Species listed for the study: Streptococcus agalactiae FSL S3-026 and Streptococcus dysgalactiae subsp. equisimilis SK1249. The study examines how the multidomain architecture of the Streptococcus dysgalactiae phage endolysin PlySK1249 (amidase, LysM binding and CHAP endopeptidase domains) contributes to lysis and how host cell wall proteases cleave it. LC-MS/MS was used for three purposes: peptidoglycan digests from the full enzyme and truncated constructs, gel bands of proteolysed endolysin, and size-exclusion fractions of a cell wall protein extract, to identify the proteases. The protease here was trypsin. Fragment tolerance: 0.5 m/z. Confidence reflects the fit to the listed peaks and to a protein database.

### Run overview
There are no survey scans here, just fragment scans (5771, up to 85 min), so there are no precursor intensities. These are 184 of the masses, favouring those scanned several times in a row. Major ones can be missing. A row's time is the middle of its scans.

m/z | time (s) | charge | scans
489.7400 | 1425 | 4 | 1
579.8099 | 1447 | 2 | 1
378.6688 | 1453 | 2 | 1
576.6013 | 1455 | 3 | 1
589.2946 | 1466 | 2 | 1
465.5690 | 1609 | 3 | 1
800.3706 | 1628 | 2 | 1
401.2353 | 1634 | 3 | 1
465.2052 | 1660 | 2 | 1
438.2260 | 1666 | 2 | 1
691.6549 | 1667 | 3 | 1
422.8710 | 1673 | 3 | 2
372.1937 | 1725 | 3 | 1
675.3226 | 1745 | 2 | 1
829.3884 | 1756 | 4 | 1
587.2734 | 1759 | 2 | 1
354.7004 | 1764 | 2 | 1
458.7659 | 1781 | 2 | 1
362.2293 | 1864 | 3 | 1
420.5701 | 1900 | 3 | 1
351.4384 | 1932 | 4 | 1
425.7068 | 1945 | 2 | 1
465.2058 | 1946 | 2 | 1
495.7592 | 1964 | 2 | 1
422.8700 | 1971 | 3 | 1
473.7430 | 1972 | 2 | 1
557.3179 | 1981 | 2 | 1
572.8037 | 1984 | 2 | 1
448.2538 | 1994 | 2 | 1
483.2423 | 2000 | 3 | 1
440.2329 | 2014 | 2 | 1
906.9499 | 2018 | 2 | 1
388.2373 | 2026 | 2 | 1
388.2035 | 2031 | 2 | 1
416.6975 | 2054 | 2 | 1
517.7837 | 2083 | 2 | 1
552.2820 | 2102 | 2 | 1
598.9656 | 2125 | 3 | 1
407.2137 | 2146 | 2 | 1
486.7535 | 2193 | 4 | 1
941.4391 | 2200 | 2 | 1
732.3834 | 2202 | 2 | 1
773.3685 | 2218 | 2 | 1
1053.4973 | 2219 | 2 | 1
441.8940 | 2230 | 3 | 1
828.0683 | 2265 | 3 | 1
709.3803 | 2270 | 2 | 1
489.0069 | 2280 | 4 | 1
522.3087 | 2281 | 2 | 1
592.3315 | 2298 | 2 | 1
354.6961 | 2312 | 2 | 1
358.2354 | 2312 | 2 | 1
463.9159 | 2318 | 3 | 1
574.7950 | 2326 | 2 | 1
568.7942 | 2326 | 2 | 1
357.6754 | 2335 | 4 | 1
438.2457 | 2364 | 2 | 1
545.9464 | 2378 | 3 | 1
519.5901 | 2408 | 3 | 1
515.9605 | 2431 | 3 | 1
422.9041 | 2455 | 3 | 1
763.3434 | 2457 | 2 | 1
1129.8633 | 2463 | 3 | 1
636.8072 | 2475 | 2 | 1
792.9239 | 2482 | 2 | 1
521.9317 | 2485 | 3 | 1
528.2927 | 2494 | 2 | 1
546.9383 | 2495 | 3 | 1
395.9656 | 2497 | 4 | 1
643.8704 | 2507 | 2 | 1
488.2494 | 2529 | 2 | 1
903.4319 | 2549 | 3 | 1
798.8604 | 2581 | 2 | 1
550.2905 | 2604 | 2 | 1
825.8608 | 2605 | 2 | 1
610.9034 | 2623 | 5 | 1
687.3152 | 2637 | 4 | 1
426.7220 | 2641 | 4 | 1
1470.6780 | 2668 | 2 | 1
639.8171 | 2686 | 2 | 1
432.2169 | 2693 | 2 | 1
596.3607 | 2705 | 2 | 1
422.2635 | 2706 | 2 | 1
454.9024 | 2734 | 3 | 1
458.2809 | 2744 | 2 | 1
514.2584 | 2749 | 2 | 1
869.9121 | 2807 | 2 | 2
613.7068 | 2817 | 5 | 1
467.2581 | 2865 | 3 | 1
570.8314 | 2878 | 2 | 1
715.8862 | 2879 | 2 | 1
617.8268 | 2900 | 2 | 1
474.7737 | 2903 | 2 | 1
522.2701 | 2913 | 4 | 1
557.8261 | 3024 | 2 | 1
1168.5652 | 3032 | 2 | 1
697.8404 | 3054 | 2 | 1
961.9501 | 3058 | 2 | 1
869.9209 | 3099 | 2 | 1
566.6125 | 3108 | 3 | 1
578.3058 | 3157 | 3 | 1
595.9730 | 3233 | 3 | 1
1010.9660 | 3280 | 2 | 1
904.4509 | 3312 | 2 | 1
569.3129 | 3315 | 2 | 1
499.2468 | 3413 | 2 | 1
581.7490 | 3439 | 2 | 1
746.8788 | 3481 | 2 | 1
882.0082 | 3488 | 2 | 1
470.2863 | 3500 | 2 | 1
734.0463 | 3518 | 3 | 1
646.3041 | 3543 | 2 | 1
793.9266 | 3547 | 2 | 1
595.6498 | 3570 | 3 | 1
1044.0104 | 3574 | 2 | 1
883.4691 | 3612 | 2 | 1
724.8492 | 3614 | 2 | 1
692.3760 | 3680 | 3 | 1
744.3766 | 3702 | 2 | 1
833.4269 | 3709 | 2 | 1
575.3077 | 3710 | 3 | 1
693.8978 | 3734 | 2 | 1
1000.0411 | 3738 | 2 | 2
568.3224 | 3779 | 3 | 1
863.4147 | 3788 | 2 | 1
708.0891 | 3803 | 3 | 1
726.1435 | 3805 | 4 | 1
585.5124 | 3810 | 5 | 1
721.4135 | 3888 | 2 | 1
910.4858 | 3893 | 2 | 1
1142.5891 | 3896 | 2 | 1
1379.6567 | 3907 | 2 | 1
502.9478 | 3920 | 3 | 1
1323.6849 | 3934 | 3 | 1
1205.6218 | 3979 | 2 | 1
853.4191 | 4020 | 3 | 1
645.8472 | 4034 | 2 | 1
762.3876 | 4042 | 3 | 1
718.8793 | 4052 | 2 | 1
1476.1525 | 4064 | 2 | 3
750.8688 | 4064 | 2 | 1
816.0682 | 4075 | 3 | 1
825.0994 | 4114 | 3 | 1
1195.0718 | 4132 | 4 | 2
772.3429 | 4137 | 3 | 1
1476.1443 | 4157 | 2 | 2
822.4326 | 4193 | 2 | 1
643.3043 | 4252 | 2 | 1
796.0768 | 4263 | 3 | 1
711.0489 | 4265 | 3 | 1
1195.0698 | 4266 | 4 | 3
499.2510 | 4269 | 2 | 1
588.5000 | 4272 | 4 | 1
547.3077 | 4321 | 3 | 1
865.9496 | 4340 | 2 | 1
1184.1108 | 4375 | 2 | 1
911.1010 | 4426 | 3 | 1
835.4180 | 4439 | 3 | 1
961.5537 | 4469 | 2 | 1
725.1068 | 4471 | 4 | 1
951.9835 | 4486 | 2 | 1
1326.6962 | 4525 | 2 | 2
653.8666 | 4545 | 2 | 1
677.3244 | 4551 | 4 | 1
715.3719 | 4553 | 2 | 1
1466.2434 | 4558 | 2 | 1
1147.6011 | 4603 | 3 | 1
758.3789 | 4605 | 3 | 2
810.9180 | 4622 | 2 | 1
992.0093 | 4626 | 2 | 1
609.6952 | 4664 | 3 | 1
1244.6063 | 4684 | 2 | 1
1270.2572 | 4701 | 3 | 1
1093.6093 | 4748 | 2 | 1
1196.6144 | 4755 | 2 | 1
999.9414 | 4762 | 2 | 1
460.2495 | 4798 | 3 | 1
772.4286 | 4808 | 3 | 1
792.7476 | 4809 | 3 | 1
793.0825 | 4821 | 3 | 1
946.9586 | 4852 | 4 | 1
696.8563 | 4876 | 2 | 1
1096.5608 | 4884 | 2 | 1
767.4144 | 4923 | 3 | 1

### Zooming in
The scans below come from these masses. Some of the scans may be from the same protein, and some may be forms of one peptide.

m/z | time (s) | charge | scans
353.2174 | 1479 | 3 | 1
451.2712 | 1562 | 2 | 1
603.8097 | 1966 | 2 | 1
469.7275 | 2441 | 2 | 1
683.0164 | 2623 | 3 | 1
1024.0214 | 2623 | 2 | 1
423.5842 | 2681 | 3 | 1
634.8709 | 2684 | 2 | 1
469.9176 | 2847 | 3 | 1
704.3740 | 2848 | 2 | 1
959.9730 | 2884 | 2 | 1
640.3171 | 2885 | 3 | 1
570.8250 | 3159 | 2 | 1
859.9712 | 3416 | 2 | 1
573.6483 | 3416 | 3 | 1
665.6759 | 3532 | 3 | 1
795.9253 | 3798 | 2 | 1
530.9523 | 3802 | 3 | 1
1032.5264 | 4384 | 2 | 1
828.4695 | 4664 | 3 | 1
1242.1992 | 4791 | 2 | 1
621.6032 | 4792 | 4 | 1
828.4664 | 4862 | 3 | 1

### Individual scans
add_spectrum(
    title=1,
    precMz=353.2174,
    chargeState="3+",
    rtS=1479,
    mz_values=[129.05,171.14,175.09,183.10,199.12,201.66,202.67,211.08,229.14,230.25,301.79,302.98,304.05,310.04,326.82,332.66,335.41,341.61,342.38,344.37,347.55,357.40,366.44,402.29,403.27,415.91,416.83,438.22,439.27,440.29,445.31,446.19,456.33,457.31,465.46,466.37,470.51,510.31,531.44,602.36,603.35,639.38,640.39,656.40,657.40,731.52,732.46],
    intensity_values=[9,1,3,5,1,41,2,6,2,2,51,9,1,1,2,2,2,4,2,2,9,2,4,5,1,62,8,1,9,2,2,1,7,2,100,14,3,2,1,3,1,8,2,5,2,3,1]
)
Identified fragments: 465.46 y8(2+); 415.91 y7(2+); 301.79 y5(2+); 201.66 y5(3+) or y3(2+); 439.27 b4-17; 347.55 parent-18(3+); 639.38 b6-17; 456.33 b4; 211.08 b2-17; 656.40 b6; 402.29 y3; 366.44 y6(2+); 602.36 y5; 175.09 y1; 731.52 y6; 640.39 b6-17 M+1; 440.29 b4-17 M+1; 457.31 b4 M+1; 657.40 b6 M+1; 603.35 y5 M+1; 732.46 y6 M+1; 403.27 y3 M+1
Peptide: KVVEAEVKR, probability 99%

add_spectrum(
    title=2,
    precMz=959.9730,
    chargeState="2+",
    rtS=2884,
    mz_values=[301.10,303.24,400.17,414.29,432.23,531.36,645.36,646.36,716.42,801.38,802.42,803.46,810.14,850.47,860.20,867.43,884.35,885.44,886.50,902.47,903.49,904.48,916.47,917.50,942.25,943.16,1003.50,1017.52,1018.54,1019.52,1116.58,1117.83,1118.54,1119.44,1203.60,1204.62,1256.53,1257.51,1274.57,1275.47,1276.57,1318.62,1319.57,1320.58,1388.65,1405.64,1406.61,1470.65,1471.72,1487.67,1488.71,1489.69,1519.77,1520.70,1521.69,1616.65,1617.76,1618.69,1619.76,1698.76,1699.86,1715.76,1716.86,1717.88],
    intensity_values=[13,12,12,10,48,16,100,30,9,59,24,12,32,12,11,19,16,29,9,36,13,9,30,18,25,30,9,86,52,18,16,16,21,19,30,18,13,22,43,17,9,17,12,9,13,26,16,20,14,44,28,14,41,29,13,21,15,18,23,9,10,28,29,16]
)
Identified fragments: 645.36 y6; 1017.52 y10; 801.38 y8; 1018.54 y10 M+1; 432.23 y4; 1487.67 b15; 1274.57 b13; 1519.77 y15; 902.47 b9; 810.14 y16(2+); 916.47 y9; 1203.60 y12; 646.36 y6 M+1; 1716.86 b17 M+1; 1520.70 y15 M+1; 885.44 b9-17; 1715.76 b17; 1488.71 b15 M+1; 1405.64 y14; 802.42 y8 M+1; 1257.51 b13-17; 1616.65 b16; 1118.54 b11; 1470.65 b15-17; 1119.44 b11 M+1; 917.50 y9 M+1; 1204.62 y12 M+1; 1618.69 y16; 1318.62 y13; 1275.47 b13 M+1; 884.35 b9-18; 1116.58 y11; 1717.88 y17; 531.36 y5; 1406.61 y14 M+1; 1617.76 b16 M+1; 1471.72 b15-17 M+1; 903.49 b9 M+1; 1388.65 b14; 1256.53 b13-18; 301.10 b3; 303.24 y3; 1319.57 y13 M+1; 400.17 b4; 414.29 y4-18; 1698.76 b17-17; 1003.50 b10; 716.42 b7; 886.50 b9-17 M+1
Peptide: NSVVNSDSVTDGVNVEVGK, probability 99%

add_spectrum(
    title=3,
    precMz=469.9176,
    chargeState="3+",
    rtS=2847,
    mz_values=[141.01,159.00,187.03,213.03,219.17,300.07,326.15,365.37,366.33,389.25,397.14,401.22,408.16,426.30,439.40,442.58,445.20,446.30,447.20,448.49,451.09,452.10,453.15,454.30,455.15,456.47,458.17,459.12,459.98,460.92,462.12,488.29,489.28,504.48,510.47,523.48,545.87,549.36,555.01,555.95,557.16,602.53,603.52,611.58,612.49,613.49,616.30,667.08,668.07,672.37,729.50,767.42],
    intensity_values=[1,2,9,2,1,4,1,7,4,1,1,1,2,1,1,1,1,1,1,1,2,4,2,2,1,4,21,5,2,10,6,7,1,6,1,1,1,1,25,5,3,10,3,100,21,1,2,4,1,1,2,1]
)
Identified fragments: 611.58 y10(2+); 555.01 y9(2+); 602.53 y10-18(2+); 460.92 b8(2+); 187.03 b2; 488.29 y4; 504.48 y8(2+); 300.07 b3; 159.00 a2; 489.28 y4 M+1
Peptide: GELTFEDKVIEK, probability 99%

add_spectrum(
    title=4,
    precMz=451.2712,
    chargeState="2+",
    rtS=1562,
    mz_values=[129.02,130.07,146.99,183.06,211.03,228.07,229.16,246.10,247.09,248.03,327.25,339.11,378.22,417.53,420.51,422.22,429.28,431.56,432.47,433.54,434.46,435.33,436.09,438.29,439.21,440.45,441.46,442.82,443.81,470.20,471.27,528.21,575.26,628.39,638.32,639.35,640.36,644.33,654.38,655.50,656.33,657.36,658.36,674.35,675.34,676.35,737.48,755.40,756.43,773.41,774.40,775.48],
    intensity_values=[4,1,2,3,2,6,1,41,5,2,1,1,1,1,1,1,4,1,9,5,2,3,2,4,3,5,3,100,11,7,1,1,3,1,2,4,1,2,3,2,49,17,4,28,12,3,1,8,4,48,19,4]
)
Compared with scan 1, the neutral mass is about 156.10 Da lighter. Recurring here: that scan's b6. Moved by the same mass: that scan's y3 to 246.10 (y2 here), y6 to 575.26 (y5 here).
Identified fragments: 656.33 b6; 773.41 y7; 246.10 y2; 674.35 y6; 774.40 y7 M+1; 675.34 y6 M+1; 755.40 b7; 438.29 b4-18; 129.02 y1-18; 429.28 y4-17; 639.35 b6-17; 575.26 y5; 146.99 y1; 638.32 b6-18; 640.36 b6-17 M+1
Peptide: KVVEAEVK, probability 99%

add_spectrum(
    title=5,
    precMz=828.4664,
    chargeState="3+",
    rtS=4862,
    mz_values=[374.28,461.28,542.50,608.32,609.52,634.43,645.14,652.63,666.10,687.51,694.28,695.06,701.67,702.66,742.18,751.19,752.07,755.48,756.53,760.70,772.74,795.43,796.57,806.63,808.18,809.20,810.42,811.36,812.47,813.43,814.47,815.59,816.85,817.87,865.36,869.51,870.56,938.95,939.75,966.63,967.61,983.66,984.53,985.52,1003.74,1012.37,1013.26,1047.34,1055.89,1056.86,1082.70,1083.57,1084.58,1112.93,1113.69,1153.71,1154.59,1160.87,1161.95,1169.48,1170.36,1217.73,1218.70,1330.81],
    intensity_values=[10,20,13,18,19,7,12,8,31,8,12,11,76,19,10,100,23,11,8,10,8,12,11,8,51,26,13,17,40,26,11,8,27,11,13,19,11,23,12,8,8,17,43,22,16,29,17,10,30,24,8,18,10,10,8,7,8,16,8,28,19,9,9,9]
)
Identified fragments: 751.19 b15(2+); 701.67 b14(2+); 808.18 b16(2+); 812.47 y7; 666.10 b13(2+); 1055.89 b21(2+); 1012.37 b20(2+); 1169.48 b23(2+); 813.43 y7 M+1; 938.95 b19(2+); 461.28 y4; 609.52 b12(2+); 869.51 y8; 608.32 y5; 983.66 y9; 865.36 b18(2+); 795.43 y7-17; 755.48 y6; 870.56 y8 M+1; 374.28 y3; 1112.93 b22(2+); 742.18 b15-18(2+); 1330.81 b13; 1217.73 b12; 1082.70 y10; 966.63 y9-17; 1153.71 y11
Peptide: IVGIAIEHVDGLLAVNGGFFSNLK, probability 99%

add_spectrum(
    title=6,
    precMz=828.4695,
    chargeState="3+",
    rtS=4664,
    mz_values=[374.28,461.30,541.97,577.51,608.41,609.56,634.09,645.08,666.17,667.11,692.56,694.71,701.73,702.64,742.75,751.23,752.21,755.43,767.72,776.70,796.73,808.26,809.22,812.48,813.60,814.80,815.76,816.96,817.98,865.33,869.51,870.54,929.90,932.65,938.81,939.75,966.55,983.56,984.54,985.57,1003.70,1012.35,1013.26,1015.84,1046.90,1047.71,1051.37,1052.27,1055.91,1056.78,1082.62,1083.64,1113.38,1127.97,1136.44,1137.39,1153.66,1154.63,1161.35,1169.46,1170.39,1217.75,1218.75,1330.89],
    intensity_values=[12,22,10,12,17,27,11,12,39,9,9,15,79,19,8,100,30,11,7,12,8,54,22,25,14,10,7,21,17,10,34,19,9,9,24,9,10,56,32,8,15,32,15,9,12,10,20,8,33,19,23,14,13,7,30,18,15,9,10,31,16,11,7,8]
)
The same precursor as scan 5, but 3 min earlier. The peaks in common include scan 5's y4, y5, y6, y7, y8, y9, y10 and y11.
Identified fragments: 751.23 b15(2+); 701.73 b14(2+); 983.56 y9; 808.26 b16(2+); 666.17 b13(2+); 869.51 y8; 1055.91 b21(2+); 1012.35 b20(2+); 984.54 y9 M+1; 1169.46 b23(2+); 1136.44 y22(2+); 609.56 b12(2+); 812.48 y7; 938.81 b19(2+); 1082.62 y10; 461.30 y4; 1051.37 y20(2+); 870.54 y8 M+1; 608.41 y5; 1153.66 y11; 1083.64 y10 M+1; 813.60 y7 M+1; 374.28 y3; 776.70 y15(2+); 577.51 y11(2+); 755.43 y6; 634.09 y12(2+); 1217.75 b12; 966.55 y9-17; 865.33 b18(2+); 541.97 y10(2+); 1154.63 y11 M+1; 932.65 b9; 692.56 b14-18(2+); 1015.84 y19(2+); 1330.89 b13; 767.72 y15-18(2+); 1127.97 y22-17(2+); 1218.75 b12 M+1
Peptide: IVGIAIEHVDGLLAVNGGFFSNLK, probability 90%

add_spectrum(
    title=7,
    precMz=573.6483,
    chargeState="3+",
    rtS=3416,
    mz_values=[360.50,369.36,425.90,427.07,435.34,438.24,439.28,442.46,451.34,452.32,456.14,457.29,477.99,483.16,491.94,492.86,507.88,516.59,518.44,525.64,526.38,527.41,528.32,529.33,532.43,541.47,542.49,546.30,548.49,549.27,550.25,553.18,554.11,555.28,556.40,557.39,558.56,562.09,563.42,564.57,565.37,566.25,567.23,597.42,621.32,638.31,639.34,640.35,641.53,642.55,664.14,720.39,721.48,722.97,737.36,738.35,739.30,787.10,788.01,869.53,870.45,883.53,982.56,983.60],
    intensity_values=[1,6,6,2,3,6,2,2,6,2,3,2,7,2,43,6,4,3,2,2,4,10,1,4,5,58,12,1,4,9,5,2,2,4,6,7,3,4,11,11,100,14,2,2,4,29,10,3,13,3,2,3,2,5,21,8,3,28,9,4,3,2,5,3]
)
Identified fragments: 541.47 b10(2+); 491.94 b9(2+); 638.31 y5; 787.10 b14(2+) or y14-18(2+); 737.36 y6; 641.53 b12(2+) or b6; 639.34 y5 M+1; 549.27 y4-18; 738.35 y6 M+1; 438.24 y3; 425.90 y7(2+); 982.56 b9; 869.53 b8; 621.32 y5-17; 526.38 b5; 983.60 b9 M+1; 435.34 b8(2+); 720.39 y6-17; 870.45 b8 M+1; 597.42 y10(2+); 721.48 y6-17 M+1; 439.28 y3 M+1
Peptide: KQVAVDLDIVAEYQK, probability 99%

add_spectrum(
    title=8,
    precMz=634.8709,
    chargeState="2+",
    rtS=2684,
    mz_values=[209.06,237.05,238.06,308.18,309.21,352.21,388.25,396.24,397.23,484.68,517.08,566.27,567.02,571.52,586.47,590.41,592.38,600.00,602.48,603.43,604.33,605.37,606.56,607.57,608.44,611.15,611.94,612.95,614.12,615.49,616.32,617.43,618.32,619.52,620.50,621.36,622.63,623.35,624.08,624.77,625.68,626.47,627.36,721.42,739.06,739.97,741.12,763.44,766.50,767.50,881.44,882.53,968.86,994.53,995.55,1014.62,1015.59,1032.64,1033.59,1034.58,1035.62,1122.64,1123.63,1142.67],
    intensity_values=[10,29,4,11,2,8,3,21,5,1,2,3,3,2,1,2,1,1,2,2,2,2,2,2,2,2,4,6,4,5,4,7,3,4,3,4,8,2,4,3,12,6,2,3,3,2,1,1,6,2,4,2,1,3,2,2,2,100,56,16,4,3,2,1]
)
Identified fragments: 1032.64 y9; 1033.59 y9 M+1; 237.05 b2; 625.68 parent-18(2+); 209.06 a2; 766.50 b7; 881.44 b8; 1122.64 b10; 994.53 b9; 721.42 y6; 388.25 y3; 882.53 b8 M+1; 1123.63 b10 M+1; 767.50 b7 M+1; 995.55 b9 M+1
Peptide: HVPTIFADIKK, probability 99%

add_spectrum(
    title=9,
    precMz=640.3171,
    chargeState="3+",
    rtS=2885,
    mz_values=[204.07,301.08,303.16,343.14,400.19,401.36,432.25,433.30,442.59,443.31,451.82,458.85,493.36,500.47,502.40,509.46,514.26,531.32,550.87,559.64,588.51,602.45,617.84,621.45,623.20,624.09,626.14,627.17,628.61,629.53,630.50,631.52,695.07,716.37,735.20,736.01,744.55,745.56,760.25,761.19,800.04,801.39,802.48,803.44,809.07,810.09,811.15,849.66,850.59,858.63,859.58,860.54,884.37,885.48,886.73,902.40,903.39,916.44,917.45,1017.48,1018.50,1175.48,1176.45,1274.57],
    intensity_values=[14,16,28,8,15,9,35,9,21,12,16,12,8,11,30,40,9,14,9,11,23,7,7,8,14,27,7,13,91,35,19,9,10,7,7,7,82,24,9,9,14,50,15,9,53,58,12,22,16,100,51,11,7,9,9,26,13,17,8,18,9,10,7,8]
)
Same neutral mass as scan 2, at another charge and at about the same time. The peaks in common include scan 2's b13, y3, y4, y5, y8, y9, y10 and y16(2+).
Identified fragments: 858.63 b17(2+); 744.55 b15(2+); 810.09 y16(2+); 809.07 b16(2+); 801.39 y8; 509.46 y10(2+); 432.25 y4; 502.40 b10(2+); 303.16 y3; 902.40 b9; 588.51 b12(2+); 1017.48 y10; 916.44 y9; 301.08 b3; 451.82 b9(2+); 400.19 b4; 802.48 y8 M+1; 800.04 b16-18(2+); 531.32 y5; 204.07 y2; 903.39 b9 M+1; 458.85 y9(2+); 559.64 b11(2+); 1175.48 b12; 433.30 y4 M+1; 1018.50 y10 M+1; 550.87 b11-18(2+); 514.26 b5; 760.25 y15(2+); 1274.57 b13; 917.45 y9 M+1; 493.36 b10-18(2+); 602.45 y12(2+); 884.37 b9-18; 716.37 b7; 735.20 b15-18(2+); 1176.45 b12 M+1
Peptide: NSVVNSDSVTDGVNVEVGK, probability 99%

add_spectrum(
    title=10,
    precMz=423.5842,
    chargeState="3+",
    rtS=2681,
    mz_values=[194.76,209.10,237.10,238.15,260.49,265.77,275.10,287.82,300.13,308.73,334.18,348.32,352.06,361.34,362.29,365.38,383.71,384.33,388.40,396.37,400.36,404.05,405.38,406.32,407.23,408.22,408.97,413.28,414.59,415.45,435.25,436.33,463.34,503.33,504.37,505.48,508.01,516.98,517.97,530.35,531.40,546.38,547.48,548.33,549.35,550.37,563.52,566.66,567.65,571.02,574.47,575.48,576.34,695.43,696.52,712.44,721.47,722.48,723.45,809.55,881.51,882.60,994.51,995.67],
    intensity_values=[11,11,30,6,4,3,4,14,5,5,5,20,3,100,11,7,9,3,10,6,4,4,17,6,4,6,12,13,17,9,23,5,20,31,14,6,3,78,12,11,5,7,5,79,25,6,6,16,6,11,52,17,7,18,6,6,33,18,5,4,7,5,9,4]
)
Same neutral mass as scan 8, in a different charge state and at about the same time. The peaks in common include scan 8's b2, b8, b9, y3 and y6.
Identified fragments: 361.34 y6(2+); 548.33 b5; 516.98 y9(2+); 574.47 y5; 721.47 y6; 503.33 y4; 237.10 b2; 549.35 b5 M+1; 435.25 b4; 348.32 b6(2+); 695.43 b6; 722.48 y6 M+1; 575.48 y5 M+1; 566.66 y10(2+); 287.82 y5(2+); 504.37 y4 M+1; 408.97 y7-18(2+); 209.10 a2 or b4-18(2+); 530.35 b5-18; 194.76 y3(2+); 388.40 y3; 383.71 b7(2+); 994.51 b9; 881.51 b8; 696.52 b6 M+1; 334.18 b3; 436.33 b4 M+1; 882.60 b8 M+1; 531.40 b5-18 M+1; 995.67 b9 M+1
Peptide: HVPTIFADIKK, probability 99%

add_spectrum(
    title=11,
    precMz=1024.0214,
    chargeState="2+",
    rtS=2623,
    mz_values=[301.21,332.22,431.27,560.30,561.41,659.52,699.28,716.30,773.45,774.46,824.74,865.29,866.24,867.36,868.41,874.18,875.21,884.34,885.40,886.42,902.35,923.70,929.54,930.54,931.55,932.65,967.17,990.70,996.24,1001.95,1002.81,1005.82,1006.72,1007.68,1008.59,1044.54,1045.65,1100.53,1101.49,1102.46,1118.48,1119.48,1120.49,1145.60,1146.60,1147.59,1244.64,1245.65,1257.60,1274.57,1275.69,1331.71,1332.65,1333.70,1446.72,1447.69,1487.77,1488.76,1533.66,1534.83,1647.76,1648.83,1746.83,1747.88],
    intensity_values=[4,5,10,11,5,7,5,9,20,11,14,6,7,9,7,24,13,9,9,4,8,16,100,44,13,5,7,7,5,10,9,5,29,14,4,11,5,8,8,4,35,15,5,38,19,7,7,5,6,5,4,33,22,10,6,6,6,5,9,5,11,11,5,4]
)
Relative to scan 2, this peptide measures about 128.10 Da heavier. Shared peaks include that scan's b3, b7, b9, b11, b13 and b15. Moved by the same mass: scan 2's y3 to 431.27 (y4 here), y4 to 560.30 (y5 here), y5 to 659.52 (y6 here), y6 to 773.45 (y7 here), y8 to 929.54 (y9 here).
Identified fragments: 929.54 y9; 930.54 y9 M+1; 1145.60 y11; 1118.48 b11; 1331.71 y13; 874.18 y17(2+); 1332.65 y13 M+1; 773.45 y7; 1146.60 y11 M+1; 923.70 y18(2+); 1119.48 b11 M+1; 824.74 y16(2+); 1647.76 y16; 560.30 y5; 1648.83 y16 M+1; 1044.54 y10; 774.46 y7 M+1; 431.27 y4; 884.34 b9-18; 716.30 b7; 1533.66 y15; 902.35 b9; 1101.49 b11-17; 1100.53 b11-18; 1244.64 y12; 967.17 y19(2+); 659.52 y6; 1447.69 y14 M+1; 1446.72 y14; 1257.60 b13-17; 1487.77 b15; 1274.57 b13; 561.41 y5 M+1; 1534.83 y15 M+1; 1746.83 y17; 1045.65 y10 M+1; 1245.65 y12 M+1; 1488.76 b15 M+1; 332.22 y3; 699.28 b7-17; 1102.46 b11-17 M+1; 1275.69 b13 M+1; 301.21 b3; 1747.88 y17 M+1
Peptide: NSVVNSDSVTDGVNVEVGKK, probability 99%

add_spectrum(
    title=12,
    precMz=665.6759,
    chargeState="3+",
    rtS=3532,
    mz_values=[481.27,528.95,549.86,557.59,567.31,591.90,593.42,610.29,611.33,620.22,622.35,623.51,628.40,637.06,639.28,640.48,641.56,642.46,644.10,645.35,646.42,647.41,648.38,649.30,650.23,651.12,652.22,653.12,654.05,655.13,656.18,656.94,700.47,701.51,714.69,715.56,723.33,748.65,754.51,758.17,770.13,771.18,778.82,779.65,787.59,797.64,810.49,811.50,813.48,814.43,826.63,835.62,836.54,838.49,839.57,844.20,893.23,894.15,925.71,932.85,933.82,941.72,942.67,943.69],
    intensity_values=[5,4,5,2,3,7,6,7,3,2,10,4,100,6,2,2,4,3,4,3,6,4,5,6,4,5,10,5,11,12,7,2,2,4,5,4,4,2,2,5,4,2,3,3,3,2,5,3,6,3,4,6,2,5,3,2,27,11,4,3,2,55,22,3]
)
Identified fragments: 941.72 y16(2+); 893.23 y15(2+); 622.35 y16-18(3+) or y16-17(3+); 610.29 y5; 813.48 b7; 481.27 y4; 810.49 y7; 723.33 y6; 814.43 b7 M+1; 611.33 y5 M+1; 567.31 b5
Peptide: IPDLQFVKDESIEYGNK, probability 99%

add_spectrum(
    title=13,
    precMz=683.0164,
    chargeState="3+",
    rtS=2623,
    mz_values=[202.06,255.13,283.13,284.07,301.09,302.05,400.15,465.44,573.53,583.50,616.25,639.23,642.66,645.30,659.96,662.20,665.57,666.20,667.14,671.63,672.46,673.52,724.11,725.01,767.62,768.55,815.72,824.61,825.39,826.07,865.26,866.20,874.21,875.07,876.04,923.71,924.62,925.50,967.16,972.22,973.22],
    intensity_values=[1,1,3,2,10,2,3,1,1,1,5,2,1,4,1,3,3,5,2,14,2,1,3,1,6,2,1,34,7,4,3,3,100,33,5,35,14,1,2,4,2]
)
Same neutral mass as scan 11, in a different charge state and at about the same time. Recurring here: scan 11's b3, y16(2+), y17(2+) and y18(2+).
Identified fragments: 874.21 y17(2+); 923.71 y18(2+); 824.61 y16(2+); 301.09 b3; 767.62 y15(2+); 616.25 y18(3+); 645.30 y19(3+); 724.11 y14(2+); 283.13 b3-18; 400.15 b4
Peptide: NSVVNSDSVTDGVNVEVGKK, probability 90%

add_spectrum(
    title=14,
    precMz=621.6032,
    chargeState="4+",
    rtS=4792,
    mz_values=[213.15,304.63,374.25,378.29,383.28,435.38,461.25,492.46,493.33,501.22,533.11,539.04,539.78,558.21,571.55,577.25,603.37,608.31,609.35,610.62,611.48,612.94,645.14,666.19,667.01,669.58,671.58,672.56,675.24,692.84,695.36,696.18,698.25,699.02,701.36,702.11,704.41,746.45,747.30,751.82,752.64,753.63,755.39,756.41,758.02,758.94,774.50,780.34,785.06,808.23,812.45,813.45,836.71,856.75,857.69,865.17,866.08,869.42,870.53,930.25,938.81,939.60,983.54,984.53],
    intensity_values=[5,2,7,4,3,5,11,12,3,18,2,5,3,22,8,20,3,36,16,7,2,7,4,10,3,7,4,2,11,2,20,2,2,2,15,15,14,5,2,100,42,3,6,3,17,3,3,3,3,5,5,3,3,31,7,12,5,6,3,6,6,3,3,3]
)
The same neutral mass as scan 6, in a different charge state, but 2 min later. Shared peaks include scan 6's y3, y4, y5, y6, y7, y8, y9 and y11(2+).
Identified fragments: 751.82 y22-18(3+); 608.31 y5; 695.36 y20-18(3+) or y20-17(3+); 577.25 y11(2+); 758.02 y22(3+); 701.36 b14(2+) or y20(3+); 865.17 b18(2+); 492.46 y9(2+); 461.25 y4; 666.19 b13(2+); 374.25 y3; 869.42 y8; 755.39 y6; 213.15 b2; 812.45 y7; 983.54 y9; 870.53 y8 M+1; 383.28 b4; 813.45 y7 M+1; 984.53 y9 M+1; 756.41 y6 M+1
Peptide: IVGIAIEHVDGLLAVNGGFFSNLK, probability 90%

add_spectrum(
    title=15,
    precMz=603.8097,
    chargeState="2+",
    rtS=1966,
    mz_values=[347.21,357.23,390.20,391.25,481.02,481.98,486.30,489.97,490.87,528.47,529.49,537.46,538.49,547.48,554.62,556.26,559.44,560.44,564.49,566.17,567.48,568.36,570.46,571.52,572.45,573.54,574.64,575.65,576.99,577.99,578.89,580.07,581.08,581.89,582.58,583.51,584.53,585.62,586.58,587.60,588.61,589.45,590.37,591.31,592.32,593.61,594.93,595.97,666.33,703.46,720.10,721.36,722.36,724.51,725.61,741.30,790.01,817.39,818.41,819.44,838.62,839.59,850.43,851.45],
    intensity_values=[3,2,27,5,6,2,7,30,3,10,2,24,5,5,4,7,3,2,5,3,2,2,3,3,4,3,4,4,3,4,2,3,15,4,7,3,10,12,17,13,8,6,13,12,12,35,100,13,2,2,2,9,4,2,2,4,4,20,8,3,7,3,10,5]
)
Identified fragments: 594.93 parent-18(2+); 390.20 y3 or b3; 817.39 b7 or y7; 590.37 b5; 486.30 y4-18; 703.46 b6
Peptide: MEESILNSKR, probability 20%; or SM[Oxidation]RIDAEQIK, probability 5%
More than one peptide fits the precursor and some of the fragments.

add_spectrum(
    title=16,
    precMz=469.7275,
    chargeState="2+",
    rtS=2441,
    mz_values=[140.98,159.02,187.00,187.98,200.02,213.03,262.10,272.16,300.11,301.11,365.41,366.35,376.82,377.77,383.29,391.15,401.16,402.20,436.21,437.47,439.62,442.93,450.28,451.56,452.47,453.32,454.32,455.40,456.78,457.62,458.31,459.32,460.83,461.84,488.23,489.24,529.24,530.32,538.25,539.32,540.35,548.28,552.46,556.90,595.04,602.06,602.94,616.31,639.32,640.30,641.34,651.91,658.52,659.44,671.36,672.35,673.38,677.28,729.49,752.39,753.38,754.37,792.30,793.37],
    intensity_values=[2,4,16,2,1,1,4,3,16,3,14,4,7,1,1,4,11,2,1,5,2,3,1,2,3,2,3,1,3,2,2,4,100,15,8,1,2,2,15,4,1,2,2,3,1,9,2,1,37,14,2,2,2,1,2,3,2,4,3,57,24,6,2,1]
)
Identified fragments: 460.83 parent-18(2+); 752.39 y6; 639.32 y5; 753.38 y6 M+1; 300.11 b3; 187.00 b2; 538.25 y4; 640.30 y5 M+1; 401.16 b4; 539.32 y4 M+1; 391.15 y3; 677.28 b6; 159.02 a2; 262.10 y2; 272.16 a3; 548.28 b5; 402.20 b4 M+1; 792.30 b7; 793.37 b7 M+1
Peptide: GELTFEDK, probability 99%

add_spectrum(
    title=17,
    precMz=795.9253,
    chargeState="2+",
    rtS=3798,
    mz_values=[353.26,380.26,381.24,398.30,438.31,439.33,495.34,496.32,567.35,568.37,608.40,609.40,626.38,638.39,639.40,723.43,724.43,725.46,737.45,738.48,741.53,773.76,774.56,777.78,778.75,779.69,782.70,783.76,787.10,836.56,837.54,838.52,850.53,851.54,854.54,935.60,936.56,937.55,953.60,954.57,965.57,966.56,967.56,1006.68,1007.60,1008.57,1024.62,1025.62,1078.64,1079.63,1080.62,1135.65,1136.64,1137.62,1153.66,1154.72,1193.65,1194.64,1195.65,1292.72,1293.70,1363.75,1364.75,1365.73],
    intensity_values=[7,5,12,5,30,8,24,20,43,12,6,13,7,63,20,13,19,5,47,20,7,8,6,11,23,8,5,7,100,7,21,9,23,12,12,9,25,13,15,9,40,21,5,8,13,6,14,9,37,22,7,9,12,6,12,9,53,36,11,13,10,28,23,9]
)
Against scan 7, this peptide measures about 128.09 Da lighter. Shared peaks include scan 7's y3, y5 and y6. Moved by the same mass: scan 7's b5 to 398.30 (b4 here), b8 to 741.53 (b7 here), b9 to 854.54 (b8 here).
Identified fragments: 787.10 parent-18(2+); 638.39 y5; 1193.65 y10; 737.45 y6; 567.35 y4; 965.57 y8; 1078.64 y9; 1194.64 y10 M+1; 438.31 y3; 1363.75 y12; 936.56 b9-17; 495.34 b5-18; 850.53 y7; 1364.75 y12 M+1; 1079.63 y9 M+1; 966.56 y8 M+1; 837.54 b8-17; 738.48 y6 M+1; 639.40 y5 M+1; 724.43 b7-17; 953.60 b9; 1024.62 b10; 1292.72 y11; 1007.60 b10-17; 937.55 b9-17 M+1; 609.40 b6-17; 723.43 b7-18; 1153.66 b11; 568.37 y4 M+1; 381.24 b4-17; 854.54 b8; 851.54 y7 M+1; 1136.64 b11-17; 1293.70 y11 M+1; 838.52 b8-17 M+1; 1135.65 b11-18; 1154.72 b11 M+1; 954.57 b9 M+1; 1025.62 b10 M+1; 935.60 b9-18; 1006.68 b10-18; 439.33 y3 M+1; 626.38 b6; 836.56 b8-18; 741.53 b7; 1008.57 b10-17 M+1; 1137.62 b11-17 M+1; 608.40 b6-18; 380.26 b4-18; 398.30 b4; 725.46 b7-17 M+1
Peptide: QVAVDLDIVAEYQK, probability 99%

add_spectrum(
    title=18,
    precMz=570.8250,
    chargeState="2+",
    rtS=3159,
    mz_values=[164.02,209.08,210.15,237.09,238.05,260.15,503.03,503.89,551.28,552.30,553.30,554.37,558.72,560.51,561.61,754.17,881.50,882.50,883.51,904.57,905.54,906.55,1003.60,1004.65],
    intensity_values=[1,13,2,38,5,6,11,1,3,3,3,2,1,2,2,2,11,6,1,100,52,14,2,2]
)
Relative to scan 8, this peptide measures about 128.09 Da lighter. Recurring here: scan 8's b2 and b8. Moved by the same mass: scan 8's y3 to 260.15 (y2 here), y9 to 904.57 (y8 here).
Identified fragments: 904.57 y8; 905.54 y8 M+1; 237.09 b2; 209.08 a2; 881.50 b8; 882.50 b8 M+1; 260.15 y2; 1003.60 y9; 1004.65 y9 M+1
Peptide: HVPTIFADIK, probability 90%

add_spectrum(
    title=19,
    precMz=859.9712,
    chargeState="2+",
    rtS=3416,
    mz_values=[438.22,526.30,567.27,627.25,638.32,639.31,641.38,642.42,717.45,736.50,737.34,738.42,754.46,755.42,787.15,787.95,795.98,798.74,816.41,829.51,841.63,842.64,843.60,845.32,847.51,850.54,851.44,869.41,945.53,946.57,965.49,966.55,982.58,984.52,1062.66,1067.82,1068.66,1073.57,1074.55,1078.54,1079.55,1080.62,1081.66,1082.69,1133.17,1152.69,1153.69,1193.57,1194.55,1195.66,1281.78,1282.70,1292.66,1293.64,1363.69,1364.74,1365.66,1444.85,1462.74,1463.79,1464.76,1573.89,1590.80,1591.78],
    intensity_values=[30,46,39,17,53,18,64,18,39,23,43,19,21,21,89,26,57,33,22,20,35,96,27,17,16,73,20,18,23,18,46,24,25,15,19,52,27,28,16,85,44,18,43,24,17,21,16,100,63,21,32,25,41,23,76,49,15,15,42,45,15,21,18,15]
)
Same neutral mass as scan 7, at another charge and at about the same time. The peaks in common include scan 7's b5, b8, b9, y3, y5 and y6.
Identified fragments: 1193.57 y10; 787.15 b14(2+) or y14-18(2+); 1078.54 y9; 1363.69 y12; 850.54 y7; 641.38 b6; 1194.55 y10 M+1; 795.98 y14(2+); 638.32 y5; 1364.74 y12 M+1; 965.49 y8; 526.30 b5; 1463.79 y13 M+1; 1079.55 y9 M+1; 1081.66 b10; 737.34 y6; 1462.74 y13; 1292.66 y11; 567.27 y4; 1281.78 b12; 438.22 y3; 982.58 b9; 1282.70 b12 M+1; 1082.69 b10 M+1; 966.55 y8 M+1; 736.50 b7-18; 1293.64 y11 M+1; 1152.69 b11; 1573.89 y14-17; 754.46 b7; 738.42 y6 M+1; 639.31 y5 M+1; 642.42 b6 M+1; 869.41 b8; 1590.80 y14; 1153.69 b11 M+1; 1444.85 b13; 1591.78 y14 M+1
Peptide: KQVAVDLDIVAEYQK, probability 99%

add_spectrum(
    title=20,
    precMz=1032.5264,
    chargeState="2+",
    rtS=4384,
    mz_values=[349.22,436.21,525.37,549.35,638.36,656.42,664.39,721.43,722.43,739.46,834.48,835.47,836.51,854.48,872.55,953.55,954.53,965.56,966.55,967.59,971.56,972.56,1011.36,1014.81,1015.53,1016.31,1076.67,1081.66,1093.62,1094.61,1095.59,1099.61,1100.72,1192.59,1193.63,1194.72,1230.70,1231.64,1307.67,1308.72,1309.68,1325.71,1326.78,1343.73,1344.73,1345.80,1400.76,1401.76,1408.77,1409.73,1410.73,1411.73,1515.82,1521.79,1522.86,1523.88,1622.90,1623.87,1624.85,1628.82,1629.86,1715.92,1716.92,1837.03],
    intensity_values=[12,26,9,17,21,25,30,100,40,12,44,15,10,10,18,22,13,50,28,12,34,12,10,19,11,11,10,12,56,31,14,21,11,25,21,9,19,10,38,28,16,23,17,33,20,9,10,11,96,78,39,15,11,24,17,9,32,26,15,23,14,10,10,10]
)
Identified fragments: 721.43 y7; 1408.77 y13; 1409.73 y13 M+1; 1093.62 y10; 965.56 y9; 834.48 y8; 722.43 y7 M+1; 1307.67 y12; 971.56 b9; 1343.73 b12; 1622.90 y15; 1094.61 y10 M+1; 664.39 y6; 966.55 y9 M+1; 1308.72 y12 M+1; 1623.87 y15 M+1; 436.21 y4; 1192.59 y11; 656.42 b6; 1521.79 y14; 1325.71 b12-18; 1628.82 b15; 953.55 b9-18; 1193.63 y11 M+1; 638.36 b6-18; 1099.61 b10; 1344.73 b12 M+1; 1230.70 b11; 872.55 b8; 1522.86 y14 M+1; 1326.78 b12-18 M+1; 549.35 y5; 835.47 y8 M+1; 1629.86 b15 M+1; 972.56 b9 M+1; 349.22 y3; 1081.66 b10-18; 739.46 b7-18; 1100.72 b10 M+1; 1401.76 b13 M+1; 1515.82 b14; 1400.76 b13; 1231.64 b11 M+1; 1837.03 y17; 1716.92 b16 M+1; 854.48 b8-18; 1715.92 b16; 525.37 b5-18
Peptide: VQDVTITDVQMLGDLSMAK, probability 99%

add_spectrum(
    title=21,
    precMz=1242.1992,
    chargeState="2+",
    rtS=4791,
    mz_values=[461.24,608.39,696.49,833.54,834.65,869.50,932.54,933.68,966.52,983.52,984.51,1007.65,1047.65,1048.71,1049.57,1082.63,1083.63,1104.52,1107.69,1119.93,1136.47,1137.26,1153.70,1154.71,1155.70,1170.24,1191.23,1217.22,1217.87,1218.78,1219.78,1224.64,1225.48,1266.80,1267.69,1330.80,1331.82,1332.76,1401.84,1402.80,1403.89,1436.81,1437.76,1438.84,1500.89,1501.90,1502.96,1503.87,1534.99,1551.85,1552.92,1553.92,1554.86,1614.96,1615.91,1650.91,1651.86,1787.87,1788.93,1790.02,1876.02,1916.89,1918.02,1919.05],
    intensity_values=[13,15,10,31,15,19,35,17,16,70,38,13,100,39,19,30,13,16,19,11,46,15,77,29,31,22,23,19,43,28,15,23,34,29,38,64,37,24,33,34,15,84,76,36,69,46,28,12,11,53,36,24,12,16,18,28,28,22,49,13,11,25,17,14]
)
Same neutral mass as scan 14, in a different charge state and at about the same time. Recurring here: scan 14's y4, y5, y8 and y9.
Identified fragments: 1047.65 b10; 1436.81 y14; 1153.70 y11; 1437.76 y14 M+1; 983.52 y9; 1500.89 b15; 1330.80 b13; 1551.85 y15; 1136.47 y22(2+); 1501.90 b15 M+1; 1048.71 b10 M+1; 984.51 y9 M+1; 1331.82 b13 M+1; 1552.92 y15 M+1; 932.54 b9; 1402.80 b14 M+1; 1401.84 b14; 833.54 b8; 1082.63 y10; 1154.71 y11 M+1; 1266.80 y12; 1651.86 y16 M+1; 1650.91 y16; 1916.89 y18; 1787.87 y17; 1107.69 y21(2+); 869.50 y8; 1615.91 b16 M+1; 933.68 b9 M+1; 1918.02 y18 M+1; 966.52 y9-17; 1614.96 b16; 1104.52 b11; 834.65 b8 M+1; 608.39 y5; 461.24 y4; 1083.63 y10 M+1; 1876.02 b19; 696.49 b7
Peptide: IVGIAIEHVDGLLAVNGGFFSNLK, probability 90%

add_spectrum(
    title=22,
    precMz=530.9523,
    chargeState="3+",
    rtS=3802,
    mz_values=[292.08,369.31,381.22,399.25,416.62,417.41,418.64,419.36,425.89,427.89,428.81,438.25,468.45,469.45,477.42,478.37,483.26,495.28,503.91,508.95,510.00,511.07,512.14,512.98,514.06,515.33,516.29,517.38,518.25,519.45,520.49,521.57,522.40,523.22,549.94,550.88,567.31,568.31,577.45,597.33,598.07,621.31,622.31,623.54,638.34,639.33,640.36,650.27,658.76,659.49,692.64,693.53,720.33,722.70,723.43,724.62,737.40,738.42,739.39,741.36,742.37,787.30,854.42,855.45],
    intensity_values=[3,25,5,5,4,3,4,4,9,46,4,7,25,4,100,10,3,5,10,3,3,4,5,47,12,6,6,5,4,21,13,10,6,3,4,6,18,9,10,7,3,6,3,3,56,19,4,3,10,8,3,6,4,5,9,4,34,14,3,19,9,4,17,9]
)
The same neutral mass as scan 17, at another charge and at about the same time. Shared peaks include scan 17's b7, b8, y3, y4, y5 and y6.
Identified fragments: 477.42 b9(2+); 638.34 y5; 512.98 b10(2+); 427.89 b8(2+); 737.40 y6; 468.45 b9-18(2+); 369.31 y6(2+); 741.36 b7; 639.33 y5 M+1; 567.31 y4; 854.42 b8; 738.42 y6 M+1; 503.91 b10-18(2+); 577.45 b11(2+); 658.76 b12(2+); 855.45 b8 M+1; 425.89 y7(2+); 742.37 b7 M+1; 568.31 y4 M+1; 438.25 y3; 597.33 y10(2+); 621.31 y5-17; 381.22 b4-17; 495.28 b5-18; 720.33 y6-17; 483.26 y8(2+); 622.31 y5-17 M+1
Peptide: QVAVDLDIVAEYQK, probability 99%

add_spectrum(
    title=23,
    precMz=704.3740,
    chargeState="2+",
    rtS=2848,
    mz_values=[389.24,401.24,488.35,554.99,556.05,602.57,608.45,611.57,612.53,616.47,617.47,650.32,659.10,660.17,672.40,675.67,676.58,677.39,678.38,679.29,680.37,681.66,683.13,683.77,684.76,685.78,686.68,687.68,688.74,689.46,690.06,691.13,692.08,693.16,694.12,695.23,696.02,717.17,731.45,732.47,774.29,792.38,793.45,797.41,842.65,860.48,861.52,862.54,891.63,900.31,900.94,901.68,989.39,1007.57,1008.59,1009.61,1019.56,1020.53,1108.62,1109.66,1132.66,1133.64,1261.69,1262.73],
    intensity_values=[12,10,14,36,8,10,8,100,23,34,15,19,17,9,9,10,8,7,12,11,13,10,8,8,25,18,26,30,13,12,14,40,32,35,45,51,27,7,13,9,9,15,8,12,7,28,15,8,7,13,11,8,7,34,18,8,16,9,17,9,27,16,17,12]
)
The same neutral mass as scan 3, at another charge and at about the same time. Recurring here: scan 3's y4, y9(2+) and y10(2+).
Identified fragments: 611.57 y10(2+); 695.23 parent-18(2+); 554.99 y9(2+); 616.47 y5; 1007.57 y8; 860.48 y7; 1132.66 b10; 1008.59 y8 M+1; 1108.62 y9; 1261.69 b11; 1019.56 b9; 1133.64 b10 M+1; 792.38 b7; 617.47 y5 M+1; 861.52 y7 M+1; 488.35 y4; 731.45 y6; 389.24 y3; 1262.73 b11 M+1; 401.24 b4; 1020.53 b9 M+1; 1109.66 y9 M+1; 774.29 b7-18; 793.45 b7 M+1; 677.39 b6; 842.65 y7-18
Peptide: GELTFEDKVIEK, probability 99%

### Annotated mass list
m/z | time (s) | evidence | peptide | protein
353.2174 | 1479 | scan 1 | KVVEAEVKR | Stress response regulator gls24 homolog (I7ISQ2)
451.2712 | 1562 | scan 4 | KVVEAEVK | Stress response regulator gls24 homolog (I7ISQ2)
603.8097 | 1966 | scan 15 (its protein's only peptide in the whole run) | MEESILNSKR (only a guess) | Uncharacterized protein (A0A5N0LIV1), if the peptide is right (rests on one peptide)
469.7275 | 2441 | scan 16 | GELTFEDK | Stress response regulator gls24 homolog (I7ISQ2)
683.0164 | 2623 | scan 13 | NSVVNSDSVTDGVNVEVGKK | Stress response regulator gls24 homolog (I7ISQ2)
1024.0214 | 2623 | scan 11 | NSVVNSDSVTDGVNVEVGKK | Stress response regulator gls24 homolog (I7ISQ2)
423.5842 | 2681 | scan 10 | HVPTIFADIKK | Stress response regulator gls24 homolog (I7ISQ2)
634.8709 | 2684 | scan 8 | HVPTIFADIKK | Stress response regulator gls24 homolog (I7ISQ2)
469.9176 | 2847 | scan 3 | GELTFEDKVIEK | Stress response regulator gls24 homolog (I7ISQ2)
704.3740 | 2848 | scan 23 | GELTFEDKVIEK | Stress response regulator gls24 homolog (I7ISQ2)
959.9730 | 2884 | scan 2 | NSVVNSDSVTDGVNVEVGK | Stress response regulator gls24 homolog (I7ISQ2)
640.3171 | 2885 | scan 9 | NSVVNSDSVTDGVNVEVGK | Stress response regulator gls24 homolog (I7ISQ2)
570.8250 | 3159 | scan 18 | HVPTIFADIK | Stress response regulator gls24 homolog (I7ISQ2)
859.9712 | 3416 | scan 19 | KQVAVDLDIVAEYQK | Stress response regulator gls24 homolog (I7ISQ2)
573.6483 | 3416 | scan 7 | KQVAVDLDIVAEYQK | Stress response regulator gls24 homolog (I7ISQ2)
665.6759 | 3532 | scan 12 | IPDLQFVKDESIEYGNK | rbfA
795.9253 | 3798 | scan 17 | QVAVDLDIVAEYQK | Stress response regulator gls24 homolog (I7ISQ2)
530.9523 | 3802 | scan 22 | QVAVDLDIVAEYQK | Stress response regulator gls24 homolog (I7ISQ2)
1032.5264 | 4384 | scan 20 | VQDVTITDVQMLGDLSMAK | rbfA
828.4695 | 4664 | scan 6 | IVGIAIEHVDGLLAVNGGFFSNLK | Stress response regulator gls24 homolog (I7ISQ2)
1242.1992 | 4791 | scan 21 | IVGIAIEHVDGLLAVNGGFFSNLK | Stress response regulator gls24 homolog (I7ISQ2)
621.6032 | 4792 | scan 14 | IVGIAIEHVDGLLAVNGGFFSNLK | Stress response regulator gls24 homolog (I7ISQ2)
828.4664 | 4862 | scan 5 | IVGIAIEHVDGLLAVNGGFFSNLK | Stress response regulator gls24 homolog (I7ISQ2)

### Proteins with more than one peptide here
- Scans 1, 2, 3, 4, 5, 6, 7, 8, 9, 10, 11, 13, 14, 16, 17, 18, 19, 21, 22 and 23: 11 peptides of Stress response regulator gls24 homolog (BM110_ORF1204, I7ISQ2). These scans cover residues 20-108 of its 180 residues.
- Scans 12 and 20: 2 peptides of Ribosome-binding factor A (rbfA, Q9K333). These scans cover residues 30-48 and 88-104 of its 116 residues.